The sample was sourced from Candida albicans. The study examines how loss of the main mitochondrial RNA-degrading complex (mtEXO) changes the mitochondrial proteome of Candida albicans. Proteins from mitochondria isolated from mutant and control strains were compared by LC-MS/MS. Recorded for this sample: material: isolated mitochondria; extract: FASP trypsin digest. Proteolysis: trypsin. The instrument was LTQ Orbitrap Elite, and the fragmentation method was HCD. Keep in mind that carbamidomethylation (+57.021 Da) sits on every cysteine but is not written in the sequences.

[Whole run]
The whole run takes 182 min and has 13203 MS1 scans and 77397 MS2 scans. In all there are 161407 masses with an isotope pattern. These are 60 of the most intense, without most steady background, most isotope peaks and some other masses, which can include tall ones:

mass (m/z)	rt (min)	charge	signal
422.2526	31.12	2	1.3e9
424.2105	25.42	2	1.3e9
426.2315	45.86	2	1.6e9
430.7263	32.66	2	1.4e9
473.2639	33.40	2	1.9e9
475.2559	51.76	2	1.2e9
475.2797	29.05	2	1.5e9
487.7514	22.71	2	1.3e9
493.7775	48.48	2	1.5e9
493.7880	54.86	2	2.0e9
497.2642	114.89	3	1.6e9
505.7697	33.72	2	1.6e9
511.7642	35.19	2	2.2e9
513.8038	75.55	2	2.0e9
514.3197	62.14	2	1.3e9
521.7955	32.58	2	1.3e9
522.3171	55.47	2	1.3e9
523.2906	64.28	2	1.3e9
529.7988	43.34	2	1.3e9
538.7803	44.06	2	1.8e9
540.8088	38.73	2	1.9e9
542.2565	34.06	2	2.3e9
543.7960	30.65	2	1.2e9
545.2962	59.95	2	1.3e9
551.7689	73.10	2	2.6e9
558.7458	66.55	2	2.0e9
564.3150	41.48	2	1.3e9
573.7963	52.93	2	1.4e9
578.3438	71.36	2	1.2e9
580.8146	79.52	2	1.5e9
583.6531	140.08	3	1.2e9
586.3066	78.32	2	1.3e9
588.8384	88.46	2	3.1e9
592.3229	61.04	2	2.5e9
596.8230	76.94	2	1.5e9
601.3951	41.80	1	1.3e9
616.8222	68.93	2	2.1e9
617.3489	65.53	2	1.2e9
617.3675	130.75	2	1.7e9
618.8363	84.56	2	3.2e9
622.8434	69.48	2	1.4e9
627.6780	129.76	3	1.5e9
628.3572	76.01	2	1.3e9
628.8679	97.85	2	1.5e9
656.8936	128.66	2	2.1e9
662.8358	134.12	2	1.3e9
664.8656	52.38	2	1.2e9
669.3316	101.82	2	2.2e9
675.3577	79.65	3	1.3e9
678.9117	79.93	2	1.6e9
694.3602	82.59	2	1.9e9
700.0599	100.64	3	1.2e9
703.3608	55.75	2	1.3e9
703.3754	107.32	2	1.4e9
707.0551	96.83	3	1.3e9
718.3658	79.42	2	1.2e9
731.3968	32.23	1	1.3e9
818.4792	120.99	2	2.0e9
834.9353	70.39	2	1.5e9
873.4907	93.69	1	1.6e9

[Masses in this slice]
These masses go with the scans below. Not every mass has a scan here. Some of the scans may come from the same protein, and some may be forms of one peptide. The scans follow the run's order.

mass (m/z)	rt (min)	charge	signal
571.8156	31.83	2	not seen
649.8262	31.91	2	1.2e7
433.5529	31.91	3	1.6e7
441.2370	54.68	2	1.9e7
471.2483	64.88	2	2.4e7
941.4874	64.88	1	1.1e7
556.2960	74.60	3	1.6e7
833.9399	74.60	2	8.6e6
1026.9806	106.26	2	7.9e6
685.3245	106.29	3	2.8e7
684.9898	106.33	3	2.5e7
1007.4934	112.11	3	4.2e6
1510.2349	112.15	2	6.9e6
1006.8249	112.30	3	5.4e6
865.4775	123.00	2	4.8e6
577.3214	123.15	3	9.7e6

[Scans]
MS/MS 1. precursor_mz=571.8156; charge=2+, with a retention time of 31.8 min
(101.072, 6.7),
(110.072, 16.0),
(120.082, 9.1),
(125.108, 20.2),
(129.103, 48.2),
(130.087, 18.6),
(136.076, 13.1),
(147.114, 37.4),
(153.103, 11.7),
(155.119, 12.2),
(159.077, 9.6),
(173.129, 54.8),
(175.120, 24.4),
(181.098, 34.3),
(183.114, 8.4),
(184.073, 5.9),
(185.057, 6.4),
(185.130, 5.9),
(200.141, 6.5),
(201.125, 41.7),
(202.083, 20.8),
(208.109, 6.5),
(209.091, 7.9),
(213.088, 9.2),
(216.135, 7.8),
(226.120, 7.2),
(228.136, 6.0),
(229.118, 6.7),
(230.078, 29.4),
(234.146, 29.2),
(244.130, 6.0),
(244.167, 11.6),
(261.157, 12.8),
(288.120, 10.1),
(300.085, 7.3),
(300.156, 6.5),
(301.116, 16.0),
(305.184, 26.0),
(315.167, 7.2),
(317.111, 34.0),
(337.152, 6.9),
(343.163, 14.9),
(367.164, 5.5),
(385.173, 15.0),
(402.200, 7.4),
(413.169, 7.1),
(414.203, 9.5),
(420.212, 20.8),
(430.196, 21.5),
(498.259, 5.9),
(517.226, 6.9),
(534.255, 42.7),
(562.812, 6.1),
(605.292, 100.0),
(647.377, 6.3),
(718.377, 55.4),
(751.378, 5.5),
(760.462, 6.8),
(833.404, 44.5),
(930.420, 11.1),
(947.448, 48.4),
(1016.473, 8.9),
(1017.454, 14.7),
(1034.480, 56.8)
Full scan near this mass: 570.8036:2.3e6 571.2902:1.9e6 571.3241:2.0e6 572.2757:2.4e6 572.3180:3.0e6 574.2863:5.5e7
Assignment: QPQTSGGILNK (0.90)
Protein: Mitochondrial inner membrane i-AAA protease complex subunit MGR1 (MGR1, Q5AHC2)
Ions assigned: 101.072 [a1], 129.103 [y1-H2O], 130.087 [y1-NH3], 147.114 [y1], 208.109 [b2-H2O], 209.091 [b2-NH3], 226.120 [b2], 244.130 [y2-NH3], 261.157 [y2], 337.152 [b3-NH3], 562.812 [precursor-H2O 2+], 751.378 [b8-H2O]

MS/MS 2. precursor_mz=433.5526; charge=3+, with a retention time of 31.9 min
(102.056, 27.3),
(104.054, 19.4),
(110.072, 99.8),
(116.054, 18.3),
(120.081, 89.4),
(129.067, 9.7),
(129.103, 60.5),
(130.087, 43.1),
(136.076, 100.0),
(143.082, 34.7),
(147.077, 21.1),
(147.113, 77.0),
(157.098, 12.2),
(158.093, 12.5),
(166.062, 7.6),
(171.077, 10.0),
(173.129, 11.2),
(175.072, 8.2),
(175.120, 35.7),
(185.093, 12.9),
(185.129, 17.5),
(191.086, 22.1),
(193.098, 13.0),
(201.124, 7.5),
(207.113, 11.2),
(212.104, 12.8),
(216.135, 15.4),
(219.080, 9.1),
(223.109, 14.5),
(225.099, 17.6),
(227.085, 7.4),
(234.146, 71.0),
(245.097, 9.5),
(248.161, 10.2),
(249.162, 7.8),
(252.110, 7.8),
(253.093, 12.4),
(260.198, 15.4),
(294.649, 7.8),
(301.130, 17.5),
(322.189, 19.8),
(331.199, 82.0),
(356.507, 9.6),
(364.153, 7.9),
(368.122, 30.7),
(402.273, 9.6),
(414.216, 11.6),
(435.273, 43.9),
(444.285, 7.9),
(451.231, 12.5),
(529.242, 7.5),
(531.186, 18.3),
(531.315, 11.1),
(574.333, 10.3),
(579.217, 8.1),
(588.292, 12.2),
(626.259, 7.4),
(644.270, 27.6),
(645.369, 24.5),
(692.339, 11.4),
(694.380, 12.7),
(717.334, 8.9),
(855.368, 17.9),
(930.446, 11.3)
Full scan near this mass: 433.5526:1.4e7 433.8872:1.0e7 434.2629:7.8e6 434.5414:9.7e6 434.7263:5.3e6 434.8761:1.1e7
Assignment: IYHDDPNIPSK (0.99)
Protein: Actin-related protein 2/3 complex subunit 3 (ARC18, Q59WT0)
Ions assigned: 110.072 [immonium H], 129.103 [y1-H2O], 130.087 [y1-NH3], 136.076 [immonium Y], 147.113 [y1], 157.098 [y3-H2O 2+], 185.093 [int. PS], 212.104 [int. PN], 216.135 [y2-H2O], 225.099 [int. HD-CO], 234.146 [y2], 249.162 [a2], 253.093 [int. HD], 301.130 [int. YH], 331.199 [y3], 368.122 [int. HDD], 414.216 [b3], 444.285 [y4], 529.242 [b4], 531.186 [int. YHDD], 626.259 [b5-H2O], 644.270 [b5], 855.368 [b7]
Apparently also in the isolation window: FSHNVEHEFR/3 at m/z 434.54, with 175.120 [y1], 322.189 [y2], 451.231 [y3], 588.292 [y4], 717.334 [y5], 930.446 [y7]

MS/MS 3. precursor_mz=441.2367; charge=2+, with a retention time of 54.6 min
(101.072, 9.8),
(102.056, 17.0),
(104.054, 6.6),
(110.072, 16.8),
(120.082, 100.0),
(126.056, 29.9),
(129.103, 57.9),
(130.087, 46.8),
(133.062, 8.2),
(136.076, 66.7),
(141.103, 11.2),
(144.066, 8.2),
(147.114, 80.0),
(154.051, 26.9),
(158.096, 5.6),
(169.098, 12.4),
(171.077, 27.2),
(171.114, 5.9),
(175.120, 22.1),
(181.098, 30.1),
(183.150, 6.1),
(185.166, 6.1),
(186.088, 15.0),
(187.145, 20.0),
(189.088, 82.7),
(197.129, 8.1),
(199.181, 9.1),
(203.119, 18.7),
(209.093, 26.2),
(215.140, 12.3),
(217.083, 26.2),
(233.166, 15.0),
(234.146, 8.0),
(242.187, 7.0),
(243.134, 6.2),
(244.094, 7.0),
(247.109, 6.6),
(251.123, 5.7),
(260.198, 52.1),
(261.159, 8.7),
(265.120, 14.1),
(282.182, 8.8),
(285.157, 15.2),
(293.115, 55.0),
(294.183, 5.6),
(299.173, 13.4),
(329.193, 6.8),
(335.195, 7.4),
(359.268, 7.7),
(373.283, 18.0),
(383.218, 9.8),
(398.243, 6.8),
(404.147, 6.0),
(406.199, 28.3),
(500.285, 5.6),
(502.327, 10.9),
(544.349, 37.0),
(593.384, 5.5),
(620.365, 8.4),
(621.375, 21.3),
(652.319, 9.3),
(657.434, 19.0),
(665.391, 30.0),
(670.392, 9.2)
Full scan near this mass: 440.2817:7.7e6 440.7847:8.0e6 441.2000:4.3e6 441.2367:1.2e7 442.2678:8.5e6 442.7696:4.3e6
Assignment: SEYELLK (0.70) / SEYEILK (0.30)
The sequence fits with Ile and with Leu.
Protein: Actin-related protein 2/3 complex subunit 3 (ARC18, Q59WT0)
Ions assigned (top candidate): 102.056 [immonium E], 129.103 [y1-H2O], 130.087 [y1-NH3], 136.076 [immonium Y], 147.114 [y1], 189.088 [a2], 217.083 [b2], 242.187 [y2-H2O], 260.198 [y2], 373.283 [y3], 406.199 [int. YEL], 502.327 [y4], 665.391 [y5]

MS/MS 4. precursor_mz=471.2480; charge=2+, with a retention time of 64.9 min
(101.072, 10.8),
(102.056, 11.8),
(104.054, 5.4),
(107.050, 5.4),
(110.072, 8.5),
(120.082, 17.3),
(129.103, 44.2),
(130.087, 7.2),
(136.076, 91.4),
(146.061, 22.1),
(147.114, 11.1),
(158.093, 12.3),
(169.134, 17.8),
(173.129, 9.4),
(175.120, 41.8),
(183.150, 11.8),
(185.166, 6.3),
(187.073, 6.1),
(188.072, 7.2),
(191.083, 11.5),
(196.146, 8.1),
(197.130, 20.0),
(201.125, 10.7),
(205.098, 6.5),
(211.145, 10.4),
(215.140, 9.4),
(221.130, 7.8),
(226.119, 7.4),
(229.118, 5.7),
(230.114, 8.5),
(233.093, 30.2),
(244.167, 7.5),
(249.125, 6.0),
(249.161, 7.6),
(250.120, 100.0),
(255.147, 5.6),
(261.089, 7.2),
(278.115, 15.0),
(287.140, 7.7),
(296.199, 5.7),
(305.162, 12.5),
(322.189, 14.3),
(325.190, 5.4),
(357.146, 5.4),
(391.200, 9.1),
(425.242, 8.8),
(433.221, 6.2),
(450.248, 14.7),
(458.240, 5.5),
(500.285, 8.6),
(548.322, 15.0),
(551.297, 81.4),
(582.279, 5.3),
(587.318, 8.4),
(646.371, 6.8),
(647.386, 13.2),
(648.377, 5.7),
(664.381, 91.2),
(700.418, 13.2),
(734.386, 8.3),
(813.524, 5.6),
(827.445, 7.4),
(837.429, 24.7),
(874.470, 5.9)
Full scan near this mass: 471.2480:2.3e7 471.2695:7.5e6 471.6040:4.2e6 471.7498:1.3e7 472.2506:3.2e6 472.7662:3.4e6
Assignment: NYLTQFR (0.99)
Protein: Actin-related protein 2/3 complex subunit 3 (ARC18, Q59WT0)
Ions assigned: 101.072 [immonium Q], 120.082 [immonium F], 136.076 [immonium Y], 158.093 [y1-NH3], 175.120 [y1], 197.130 [int. LT-H2O], 215.140 [int. LT], 230.114 [int. TQ], 250.120 [a2], 261.089 [b2-NH3], 278.115 [b2], 305.162 [y2-NH3], 322.189 [y2], 391.200 [b3], 433.221 [y3-NH3], 450.248 [y3], 551.297 [y4], 646.371 [y5-H2O], 664.381 [y5], 827.445 [y6]

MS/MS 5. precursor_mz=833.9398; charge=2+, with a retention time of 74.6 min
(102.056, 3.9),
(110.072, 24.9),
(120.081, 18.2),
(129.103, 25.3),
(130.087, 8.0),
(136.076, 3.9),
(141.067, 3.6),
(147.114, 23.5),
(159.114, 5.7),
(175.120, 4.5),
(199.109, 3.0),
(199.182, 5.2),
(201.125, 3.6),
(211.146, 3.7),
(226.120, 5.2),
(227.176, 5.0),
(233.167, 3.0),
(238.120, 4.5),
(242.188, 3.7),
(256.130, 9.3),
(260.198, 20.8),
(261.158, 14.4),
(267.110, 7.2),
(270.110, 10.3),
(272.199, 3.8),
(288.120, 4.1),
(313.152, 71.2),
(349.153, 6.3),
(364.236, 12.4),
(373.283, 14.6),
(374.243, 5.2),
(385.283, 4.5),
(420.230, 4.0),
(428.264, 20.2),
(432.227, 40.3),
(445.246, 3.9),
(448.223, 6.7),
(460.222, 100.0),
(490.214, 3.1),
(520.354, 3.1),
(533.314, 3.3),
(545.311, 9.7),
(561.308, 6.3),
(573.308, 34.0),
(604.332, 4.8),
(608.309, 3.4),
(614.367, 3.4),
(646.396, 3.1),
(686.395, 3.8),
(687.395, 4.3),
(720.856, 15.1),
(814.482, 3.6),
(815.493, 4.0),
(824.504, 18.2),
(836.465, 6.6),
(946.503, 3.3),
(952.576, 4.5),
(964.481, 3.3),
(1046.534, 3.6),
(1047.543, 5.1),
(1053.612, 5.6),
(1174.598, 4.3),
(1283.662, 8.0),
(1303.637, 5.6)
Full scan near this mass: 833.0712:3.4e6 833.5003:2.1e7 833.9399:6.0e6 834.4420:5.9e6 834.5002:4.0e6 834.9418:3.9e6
Assignment: LLHEDLNEVTELNK (0.99)
Protein: Mitochondrial inner membrane i-AAA protease complex subunit MGR1 (MGR1, Q5AHC2)
Ions assigned: 102.056 [immonium E], 110.072 [immonium H], 129.103 [y1-H2O], 130.087 [y1-NH3], 147.114 [y1], 199.182 [a2], 227.176 [b2], 261.158 [y2], 364.236 [b3], 374.243 [y3], 604.332 [y5], 608.309 [b5], 720.856 [y12 2+], 946.503 [y8], 964.481 [b8], 1046.534 [b9-NH3], 1174.598 [y10], 1303.637 [y11]

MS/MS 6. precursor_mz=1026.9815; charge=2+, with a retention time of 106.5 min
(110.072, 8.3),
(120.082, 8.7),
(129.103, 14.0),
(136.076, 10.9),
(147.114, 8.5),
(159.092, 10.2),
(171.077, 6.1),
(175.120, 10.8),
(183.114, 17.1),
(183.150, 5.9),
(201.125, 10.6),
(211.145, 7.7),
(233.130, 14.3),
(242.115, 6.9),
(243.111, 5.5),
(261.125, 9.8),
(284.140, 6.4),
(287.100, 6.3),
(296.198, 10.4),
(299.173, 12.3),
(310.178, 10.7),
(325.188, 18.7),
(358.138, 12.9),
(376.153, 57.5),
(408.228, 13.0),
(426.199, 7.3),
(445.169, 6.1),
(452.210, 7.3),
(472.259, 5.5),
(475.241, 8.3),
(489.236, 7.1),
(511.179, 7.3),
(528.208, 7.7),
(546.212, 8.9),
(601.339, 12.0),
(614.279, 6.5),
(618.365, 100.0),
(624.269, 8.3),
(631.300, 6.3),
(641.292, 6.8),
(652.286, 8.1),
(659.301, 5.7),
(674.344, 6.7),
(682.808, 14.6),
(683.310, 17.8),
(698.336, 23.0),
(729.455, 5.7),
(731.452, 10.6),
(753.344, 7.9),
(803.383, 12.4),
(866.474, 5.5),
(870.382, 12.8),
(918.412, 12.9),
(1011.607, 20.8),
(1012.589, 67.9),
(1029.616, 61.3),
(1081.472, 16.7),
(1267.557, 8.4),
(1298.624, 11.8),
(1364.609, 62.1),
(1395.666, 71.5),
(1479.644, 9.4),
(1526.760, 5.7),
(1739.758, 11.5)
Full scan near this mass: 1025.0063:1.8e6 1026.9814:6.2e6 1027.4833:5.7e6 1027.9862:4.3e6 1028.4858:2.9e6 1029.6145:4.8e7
Assignment: VTLPYDPWYDEAQHYR (0.99)
Protein: Mitochondrial inner membrane i-AAA protease complex subunit MGR1 (MGR1, Q5AHC2)
Ions assigned: 110.072 [immonium H], 136.076 [immonium Y], 159.092 [immonium W], 175.120 [y1], 183.114 [b2-H2O], 201.125 [b2], 296.198 [b3-H2O], 376.153 [int. PYD], 475.241 [y3], 489.236 [int. LPYD], 674.344 [y5], 682.808 [y10 2+], 683.310 [y10 2+ iso1], 803.383 [y6], 870.382 [y13 2+], 918.412 [y7], 1081.472 [y8], 1267.557 [y9], 1364.609 [y10], 1479.644 [y11], 1739.758 [y13]

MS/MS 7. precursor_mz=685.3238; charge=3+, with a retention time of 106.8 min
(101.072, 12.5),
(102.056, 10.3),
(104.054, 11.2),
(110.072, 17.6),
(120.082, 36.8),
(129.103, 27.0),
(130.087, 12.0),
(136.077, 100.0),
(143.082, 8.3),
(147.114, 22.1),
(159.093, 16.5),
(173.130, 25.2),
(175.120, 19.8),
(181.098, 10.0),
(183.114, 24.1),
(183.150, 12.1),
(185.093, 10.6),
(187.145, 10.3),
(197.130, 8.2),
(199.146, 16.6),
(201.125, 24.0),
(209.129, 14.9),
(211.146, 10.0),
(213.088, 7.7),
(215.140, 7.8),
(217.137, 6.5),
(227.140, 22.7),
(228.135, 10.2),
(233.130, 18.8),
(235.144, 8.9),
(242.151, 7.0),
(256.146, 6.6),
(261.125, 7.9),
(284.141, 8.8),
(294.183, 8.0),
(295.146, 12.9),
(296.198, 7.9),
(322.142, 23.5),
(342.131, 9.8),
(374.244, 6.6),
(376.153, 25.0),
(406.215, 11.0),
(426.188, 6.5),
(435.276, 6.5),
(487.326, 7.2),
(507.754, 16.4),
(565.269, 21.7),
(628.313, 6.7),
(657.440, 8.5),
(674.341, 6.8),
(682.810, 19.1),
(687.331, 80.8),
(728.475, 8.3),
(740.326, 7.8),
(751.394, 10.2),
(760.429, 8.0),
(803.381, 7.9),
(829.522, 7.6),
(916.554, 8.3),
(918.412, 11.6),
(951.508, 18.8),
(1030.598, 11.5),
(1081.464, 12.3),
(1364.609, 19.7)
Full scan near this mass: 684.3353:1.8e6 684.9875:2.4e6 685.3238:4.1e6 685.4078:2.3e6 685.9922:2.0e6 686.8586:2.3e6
Assignment: VTLPYDPWYDEAQHYR at M+1 (0.99)
Protein: Mitochondrial inner membrane i-AAA protease complex subunit MGR1 (MGR1, Q5AHC2)
Ions assigned: 101.072 [immonium Q], 102.056 [immonium E], 110.072 [immonium H], 136.077 [immonium Y], 159.093 [immonium W], 173.130 [a2], 175.120 [y1], 183.114 [b2-H2O], 201.125 [b2], 296.198 [b3-H2O], 376.153 [int. PYD], 674.341 [y5], 682.810 [y10 2+], 740.326 [y11 2+], 803.381 [y6], 918.412 [y7], 1364.609 [y10]

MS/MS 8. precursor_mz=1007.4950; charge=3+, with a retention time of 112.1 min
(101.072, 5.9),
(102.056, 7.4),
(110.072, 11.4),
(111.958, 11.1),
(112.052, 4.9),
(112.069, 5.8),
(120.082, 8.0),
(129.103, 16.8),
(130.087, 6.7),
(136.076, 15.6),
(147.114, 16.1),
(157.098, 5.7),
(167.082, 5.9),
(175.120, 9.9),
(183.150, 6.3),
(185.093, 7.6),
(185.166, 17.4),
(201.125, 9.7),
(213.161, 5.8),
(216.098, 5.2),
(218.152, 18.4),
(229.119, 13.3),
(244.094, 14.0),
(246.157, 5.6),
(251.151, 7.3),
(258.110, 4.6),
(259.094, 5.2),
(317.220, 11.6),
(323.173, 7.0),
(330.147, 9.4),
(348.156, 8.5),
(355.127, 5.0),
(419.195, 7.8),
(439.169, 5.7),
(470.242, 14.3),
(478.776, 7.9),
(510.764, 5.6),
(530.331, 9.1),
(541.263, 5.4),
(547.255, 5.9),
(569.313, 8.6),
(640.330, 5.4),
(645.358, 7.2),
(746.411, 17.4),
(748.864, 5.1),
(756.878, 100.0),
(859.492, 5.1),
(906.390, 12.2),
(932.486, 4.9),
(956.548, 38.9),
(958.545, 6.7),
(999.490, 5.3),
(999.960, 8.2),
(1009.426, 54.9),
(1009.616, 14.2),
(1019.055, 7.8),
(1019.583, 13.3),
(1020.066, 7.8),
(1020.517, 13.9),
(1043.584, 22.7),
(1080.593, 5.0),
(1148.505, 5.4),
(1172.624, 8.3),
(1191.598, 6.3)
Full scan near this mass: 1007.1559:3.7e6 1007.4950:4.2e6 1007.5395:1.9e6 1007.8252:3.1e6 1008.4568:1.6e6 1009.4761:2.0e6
Assignment: LVPSYAGATEEIENEDQESPLTDNVVAK at M+2 (0.85)
Protein: Mitochondrial inner membrane i-AAA protease complex subunit MGR1 (MGR1, Q5AHC2)
Ions assigned: 101.072 [immonium Q], 102.056 [immonium E], 129.103 [y1-H2O], 130.087 [y1-NH3], 136.076 [immonium Y], 147.114 [y1], 185.166 [a2], 201.125 [y2-NH3], 213.161 [b2], 218.152 [y2], 317.220 [y3], 330.147 [int. PSY-H2O], 348.156 [int. PSY], 419.195 [int. PSYA], 478.776 [y9 2+], 530.331 [y5], 541.263 [int. PLTDN], 547.255 [int. PSYAGA], 640.330 [int. PLTDNV], 645.358 [y6], 746.411 [y7], 859.492 [y8], 956.548 [y9], 1043.584 [y10], 1172.624 [y11]

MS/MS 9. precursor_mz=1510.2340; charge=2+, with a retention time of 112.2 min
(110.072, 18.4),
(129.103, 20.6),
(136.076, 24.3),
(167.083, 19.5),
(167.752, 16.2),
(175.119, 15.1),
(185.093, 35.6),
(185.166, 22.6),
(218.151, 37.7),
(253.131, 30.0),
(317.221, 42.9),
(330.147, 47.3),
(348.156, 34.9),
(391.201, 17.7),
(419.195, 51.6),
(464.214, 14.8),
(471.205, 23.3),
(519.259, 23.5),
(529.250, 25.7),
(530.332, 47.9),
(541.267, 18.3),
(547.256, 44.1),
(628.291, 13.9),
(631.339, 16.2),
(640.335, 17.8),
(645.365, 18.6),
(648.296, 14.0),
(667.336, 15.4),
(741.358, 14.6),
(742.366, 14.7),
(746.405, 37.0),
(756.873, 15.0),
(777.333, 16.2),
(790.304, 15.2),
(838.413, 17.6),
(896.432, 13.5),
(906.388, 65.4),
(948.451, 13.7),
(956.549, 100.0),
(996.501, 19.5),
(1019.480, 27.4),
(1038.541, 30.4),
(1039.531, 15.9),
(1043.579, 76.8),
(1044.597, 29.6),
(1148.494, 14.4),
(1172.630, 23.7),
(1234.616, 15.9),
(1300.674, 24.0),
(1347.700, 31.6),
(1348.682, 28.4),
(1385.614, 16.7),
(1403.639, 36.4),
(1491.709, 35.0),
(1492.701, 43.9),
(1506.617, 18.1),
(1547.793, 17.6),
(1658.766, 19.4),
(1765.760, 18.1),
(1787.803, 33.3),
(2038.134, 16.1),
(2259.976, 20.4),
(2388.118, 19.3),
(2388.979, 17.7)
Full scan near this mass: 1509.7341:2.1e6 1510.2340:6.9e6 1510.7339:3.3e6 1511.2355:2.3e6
Assignment: LVPSYAGATEEIENEDQESPLTDNVVAK at M+1 (0.90)
Protein: Mitochondrial inner membrane i-AAA protease complex subunit MGR1 (MGR1, Q5AHC2)
Ions assigned: 129.103 [y1-H2O], 136.076 [immonium Y], 185.166 [a2], 218.151 [y2], 317.221 [y3], 330.147 [int. PSY-H2O], 348.156 [int. PSY], 419.195 [int. PSYA], 530.332 [y5], 541.267 [int. PLTDN], 547.256 [int. PSYAGA], 631.339 [b6], 640.335 [int. PLTDNV], 645.365 [y6], 746.405 [y7], 956.549 [y9], 1043.579 [y10], 1172.630 [y11], 1300.674 [y12], 1403.639 [y26 2+], 1658.766 [y15], 1787.803 [y16], 2388.118 [y22]

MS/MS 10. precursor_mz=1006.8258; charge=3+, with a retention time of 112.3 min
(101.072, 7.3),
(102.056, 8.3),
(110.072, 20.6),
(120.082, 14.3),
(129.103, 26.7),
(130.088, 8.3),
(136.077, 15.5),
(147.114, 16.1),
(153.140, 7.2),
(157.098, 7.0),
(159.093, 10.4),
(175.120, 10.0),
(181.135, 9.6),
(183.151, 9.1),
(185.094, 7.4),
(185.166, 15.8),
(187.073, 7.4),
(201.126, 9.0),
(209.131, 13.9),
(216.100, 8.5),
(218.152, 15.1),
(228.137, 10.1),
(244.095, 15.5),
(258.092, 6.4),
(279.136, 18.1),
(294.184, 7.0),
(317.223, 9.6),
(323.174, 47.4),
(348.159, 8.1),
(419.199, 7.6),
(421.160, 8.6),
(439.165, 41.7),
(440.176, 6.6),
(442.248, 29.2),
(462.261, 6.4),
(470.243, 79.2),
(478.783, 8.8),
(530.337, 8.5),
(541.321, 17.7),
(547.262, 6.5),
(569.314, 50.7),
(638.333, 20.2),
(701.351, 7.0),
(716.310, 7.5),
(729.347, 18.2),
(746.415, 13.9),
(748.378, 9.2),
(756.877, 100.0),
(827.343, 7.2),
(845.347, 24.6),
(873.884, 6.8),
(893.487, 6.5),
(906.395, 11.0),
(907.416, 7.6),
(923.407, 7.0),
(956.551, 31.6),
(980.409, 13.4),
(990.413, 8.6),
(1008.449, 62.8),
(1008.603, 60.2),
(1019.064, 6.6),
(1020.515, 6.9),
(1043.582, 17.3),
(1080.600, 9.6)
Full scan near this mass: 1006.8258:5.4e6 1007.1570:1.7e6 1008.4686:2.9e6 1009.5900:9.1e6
Assignment: LVPSYAGATEEIENEDQESPLTDNVVAK (0.90)
Protein: Mitochondrial inner membrane i-AAA protease complex subunit MGR1 (MGR1, Q5AHC2)
Ions assigned: 101.072 [immonium Q], 102.056 [immonium E], 129.103 [y1-H2O], 130.088 [y1-NH3], 136.077 [immonium Y], 147.114 [y1], 185.166 [a2], 201.126 [y2-NH3], 218.152 [y2], 317.223 [y3], 478.783 [y9 2+], 530.337 [y5], 746.415 [y7], 956.551 [y9], 1043.582 [y10]

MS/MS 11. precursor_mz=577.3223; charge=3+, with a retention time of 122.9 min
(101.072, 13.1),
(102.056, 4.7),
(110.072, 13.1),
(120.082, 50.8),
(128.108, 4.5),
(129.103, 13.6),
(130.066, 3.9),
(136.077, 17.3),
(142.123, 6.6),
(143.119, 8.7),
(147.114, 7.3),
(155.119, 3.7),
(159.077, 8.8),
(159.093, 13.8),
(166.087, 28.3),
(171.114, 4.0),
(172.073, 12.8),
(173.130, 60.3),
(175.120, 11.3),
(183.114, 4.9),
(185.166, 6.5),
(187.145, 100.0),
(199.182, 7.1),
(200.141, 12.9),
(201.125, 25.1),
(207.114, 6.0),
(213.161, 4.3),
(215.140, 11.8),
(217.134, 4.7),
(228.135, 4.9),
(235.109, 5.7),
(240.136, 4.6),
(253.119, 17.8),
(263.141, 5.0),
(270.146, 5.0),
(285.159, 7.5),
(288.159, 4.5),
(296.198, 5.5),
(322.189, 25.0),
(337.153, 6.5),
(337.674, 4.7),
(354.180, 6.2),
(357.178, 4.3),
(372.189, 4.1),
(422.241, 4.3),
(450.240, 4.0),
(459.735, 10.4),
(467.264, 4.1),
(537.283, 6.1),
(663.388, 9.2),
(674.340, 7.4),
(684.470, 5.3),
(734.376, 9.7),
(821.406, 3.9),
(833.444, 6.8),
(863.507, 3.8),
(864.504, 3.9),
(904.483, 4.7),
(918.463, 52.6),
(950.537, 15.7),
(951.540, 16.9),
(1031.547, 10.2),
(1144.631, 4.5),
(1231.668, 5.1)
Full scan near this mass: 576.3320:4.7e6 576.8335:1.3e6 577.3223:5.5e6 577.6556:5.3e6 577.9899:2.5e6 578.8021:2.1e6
Assignment: TIGNLSLLPFHTNFR (0.99)
Protein: Actin-related protein 2/3 complex subunit 3 (ARC18, Q59WT0)
Ions assigned: 110.072 [immonium H], 120.082 [immonium F], 143.119 [int. IG-CO], 171.114 [int. IG], 172.073 [int. GN], 173.130 [int. LS-CO], 175.120 [y1], 183.114 [int. LS-H2O], 187.145 [a2], 200.141 [int. NL-CO], 201.125 [int. LS], 215.140 [b2], 228.135 [int. NL], 285.159 [int. IGN], 322.189 [y2], 337.674 [y5 2+], 372.189 [int. GNLS], 459.735 [y7 2+], 537.283 [y4], 674.340 [y5], 821.406 [y6], 918.463 [y7], 1031.547 [y8], 1144.631 [y9], 1231.668 [y10]

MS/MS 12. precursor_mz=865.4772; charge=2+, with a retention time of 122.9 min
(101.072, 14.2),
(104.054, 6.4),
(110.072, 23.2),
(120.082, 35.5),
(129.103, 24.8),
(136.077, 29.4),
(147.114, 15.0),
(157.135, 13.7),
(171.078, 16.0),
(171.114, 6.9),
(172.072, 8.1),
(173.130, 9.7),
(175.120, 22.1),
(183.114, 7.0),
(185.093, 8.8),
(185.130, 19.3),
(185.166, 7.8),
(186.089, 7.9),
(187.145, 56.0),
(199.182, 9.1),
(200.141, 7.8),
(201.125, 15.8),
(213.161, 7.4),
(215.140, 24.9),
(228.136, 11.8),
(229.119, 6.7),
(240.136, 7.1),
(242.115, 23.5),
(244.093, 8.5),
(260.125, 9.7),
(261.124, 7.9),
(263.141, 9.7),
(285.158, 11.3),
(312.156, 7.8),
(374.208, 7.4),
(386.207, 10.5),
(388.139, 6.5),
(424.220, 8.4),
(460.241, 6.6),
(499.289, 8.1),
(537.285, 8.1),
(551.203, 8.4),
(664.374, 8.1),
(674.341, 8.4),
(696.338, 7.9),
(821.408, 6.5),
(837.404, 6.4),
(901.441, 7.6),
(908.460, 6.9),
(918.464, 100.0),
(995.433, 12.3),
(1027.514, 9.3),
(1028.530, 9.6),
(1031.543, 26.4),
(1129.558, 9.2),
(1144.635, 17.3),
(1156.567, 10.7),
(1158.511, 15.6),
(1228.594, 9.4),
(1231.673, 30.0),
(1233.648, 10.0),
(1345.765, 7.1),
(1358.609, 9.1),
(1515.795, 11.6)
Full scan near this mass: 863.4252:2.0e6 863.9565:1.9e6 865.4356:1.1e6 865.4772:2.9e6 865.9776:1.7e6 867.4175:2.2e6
The same neutral mass as scan 11, in a different charge state and at about the same time. The peaks in common include scan 11's y1, y4, y5, y6, y7, y8, y9 and y10.
Assignment: TIGNLSLLPFHTNFR (0.99)
Protein: Actin-related protein 2/3 complex subunit 3 (ARC18, Q59WT0)
Ions assigned: 110.072 [immonium H], 120.082 [immonium F], 171.114 [int. IG], 172.072 [int. GN], 173.130 [int. LS-CO], 175.120 [y1], 183.114 [int. LS-H2O], 187.145 [a2], 200.141 [int. NL-CO], 201.125 [int. LS], 215.140 [b2], 228.136 [int. NL], 285.158 [int. IGN], 386.207 [b4], 499.289 [b5], 537.285 [y4], 664.374 [y11-NH3 2+], 674.341 [y5], 821.408 [y6], 901.441 [y7-NH3], 918.464 [y7], 1031.543 [y8], 1144.635 [y9], 1231.673 [y10], 1515.795 [y13]

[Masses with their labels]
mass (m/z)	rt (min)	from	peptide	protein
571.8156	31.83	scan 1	QPQTSGGILNK	MGR1
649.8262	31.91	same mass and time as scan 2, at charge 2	IYHDDPNIPSK	ARC18
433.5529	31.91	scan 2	IYHDDPNIPSK	ARC18
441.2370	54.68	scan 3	SEYELLK (I or L uncertain)	ARC18
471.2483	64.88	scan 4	NYLTQFR	ARC18
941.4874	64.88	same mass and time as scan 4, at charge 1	NYLTQFR	ARC18
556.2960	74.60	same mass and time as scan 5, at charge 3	LLHEDLNEVTELNK	MGR1
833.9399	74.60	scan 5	LLHEDLNEVTELNK	MGR1
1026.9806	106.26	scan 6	VTLPYDPWYDEAQHYR	MGR1
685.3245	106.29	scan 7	VTLPYDPWYDEAQHYR at M+1	MGR1
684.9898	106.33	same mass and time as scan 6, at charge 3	VTLPYDPWYDEAQHYR	MGR1
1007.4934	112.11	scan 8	LVPSYAGATEEIENEDQESPLTDNVVAK at M+2	MGR1
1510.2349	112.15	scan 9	LVPSYAGATEEIENEDQESPLTDNVVAK at M+1	MGR1
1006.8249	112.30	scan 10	LVPSYAGATEEIENEDQESPLTDNVVAK	MGR1
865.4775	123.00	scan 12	TIGNLSLLPFHTNFR	ARC18
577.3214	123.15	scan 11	TIGNLSLLPFHTNFR	ARC18

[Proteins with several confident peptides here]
- Scans 1, 5, 6, 7, 8, 9 and 10: 4 peptides of Mitochondrial inner membrane i-AAA protease complex subunit MGR1 (MGR1, Q5AHC2). These scans cover residues 146-161, 231-241, 266-279 and 339-366 of its 368 residues.
- Scans 2, 3, 4, 11 and 12: 4 peptides of Actin-related protein 2/3 complex subunit 3 (ARC18, Q59WT0). These scans cover residues 23-37, 133-146 and 157-167 of its 182 residues.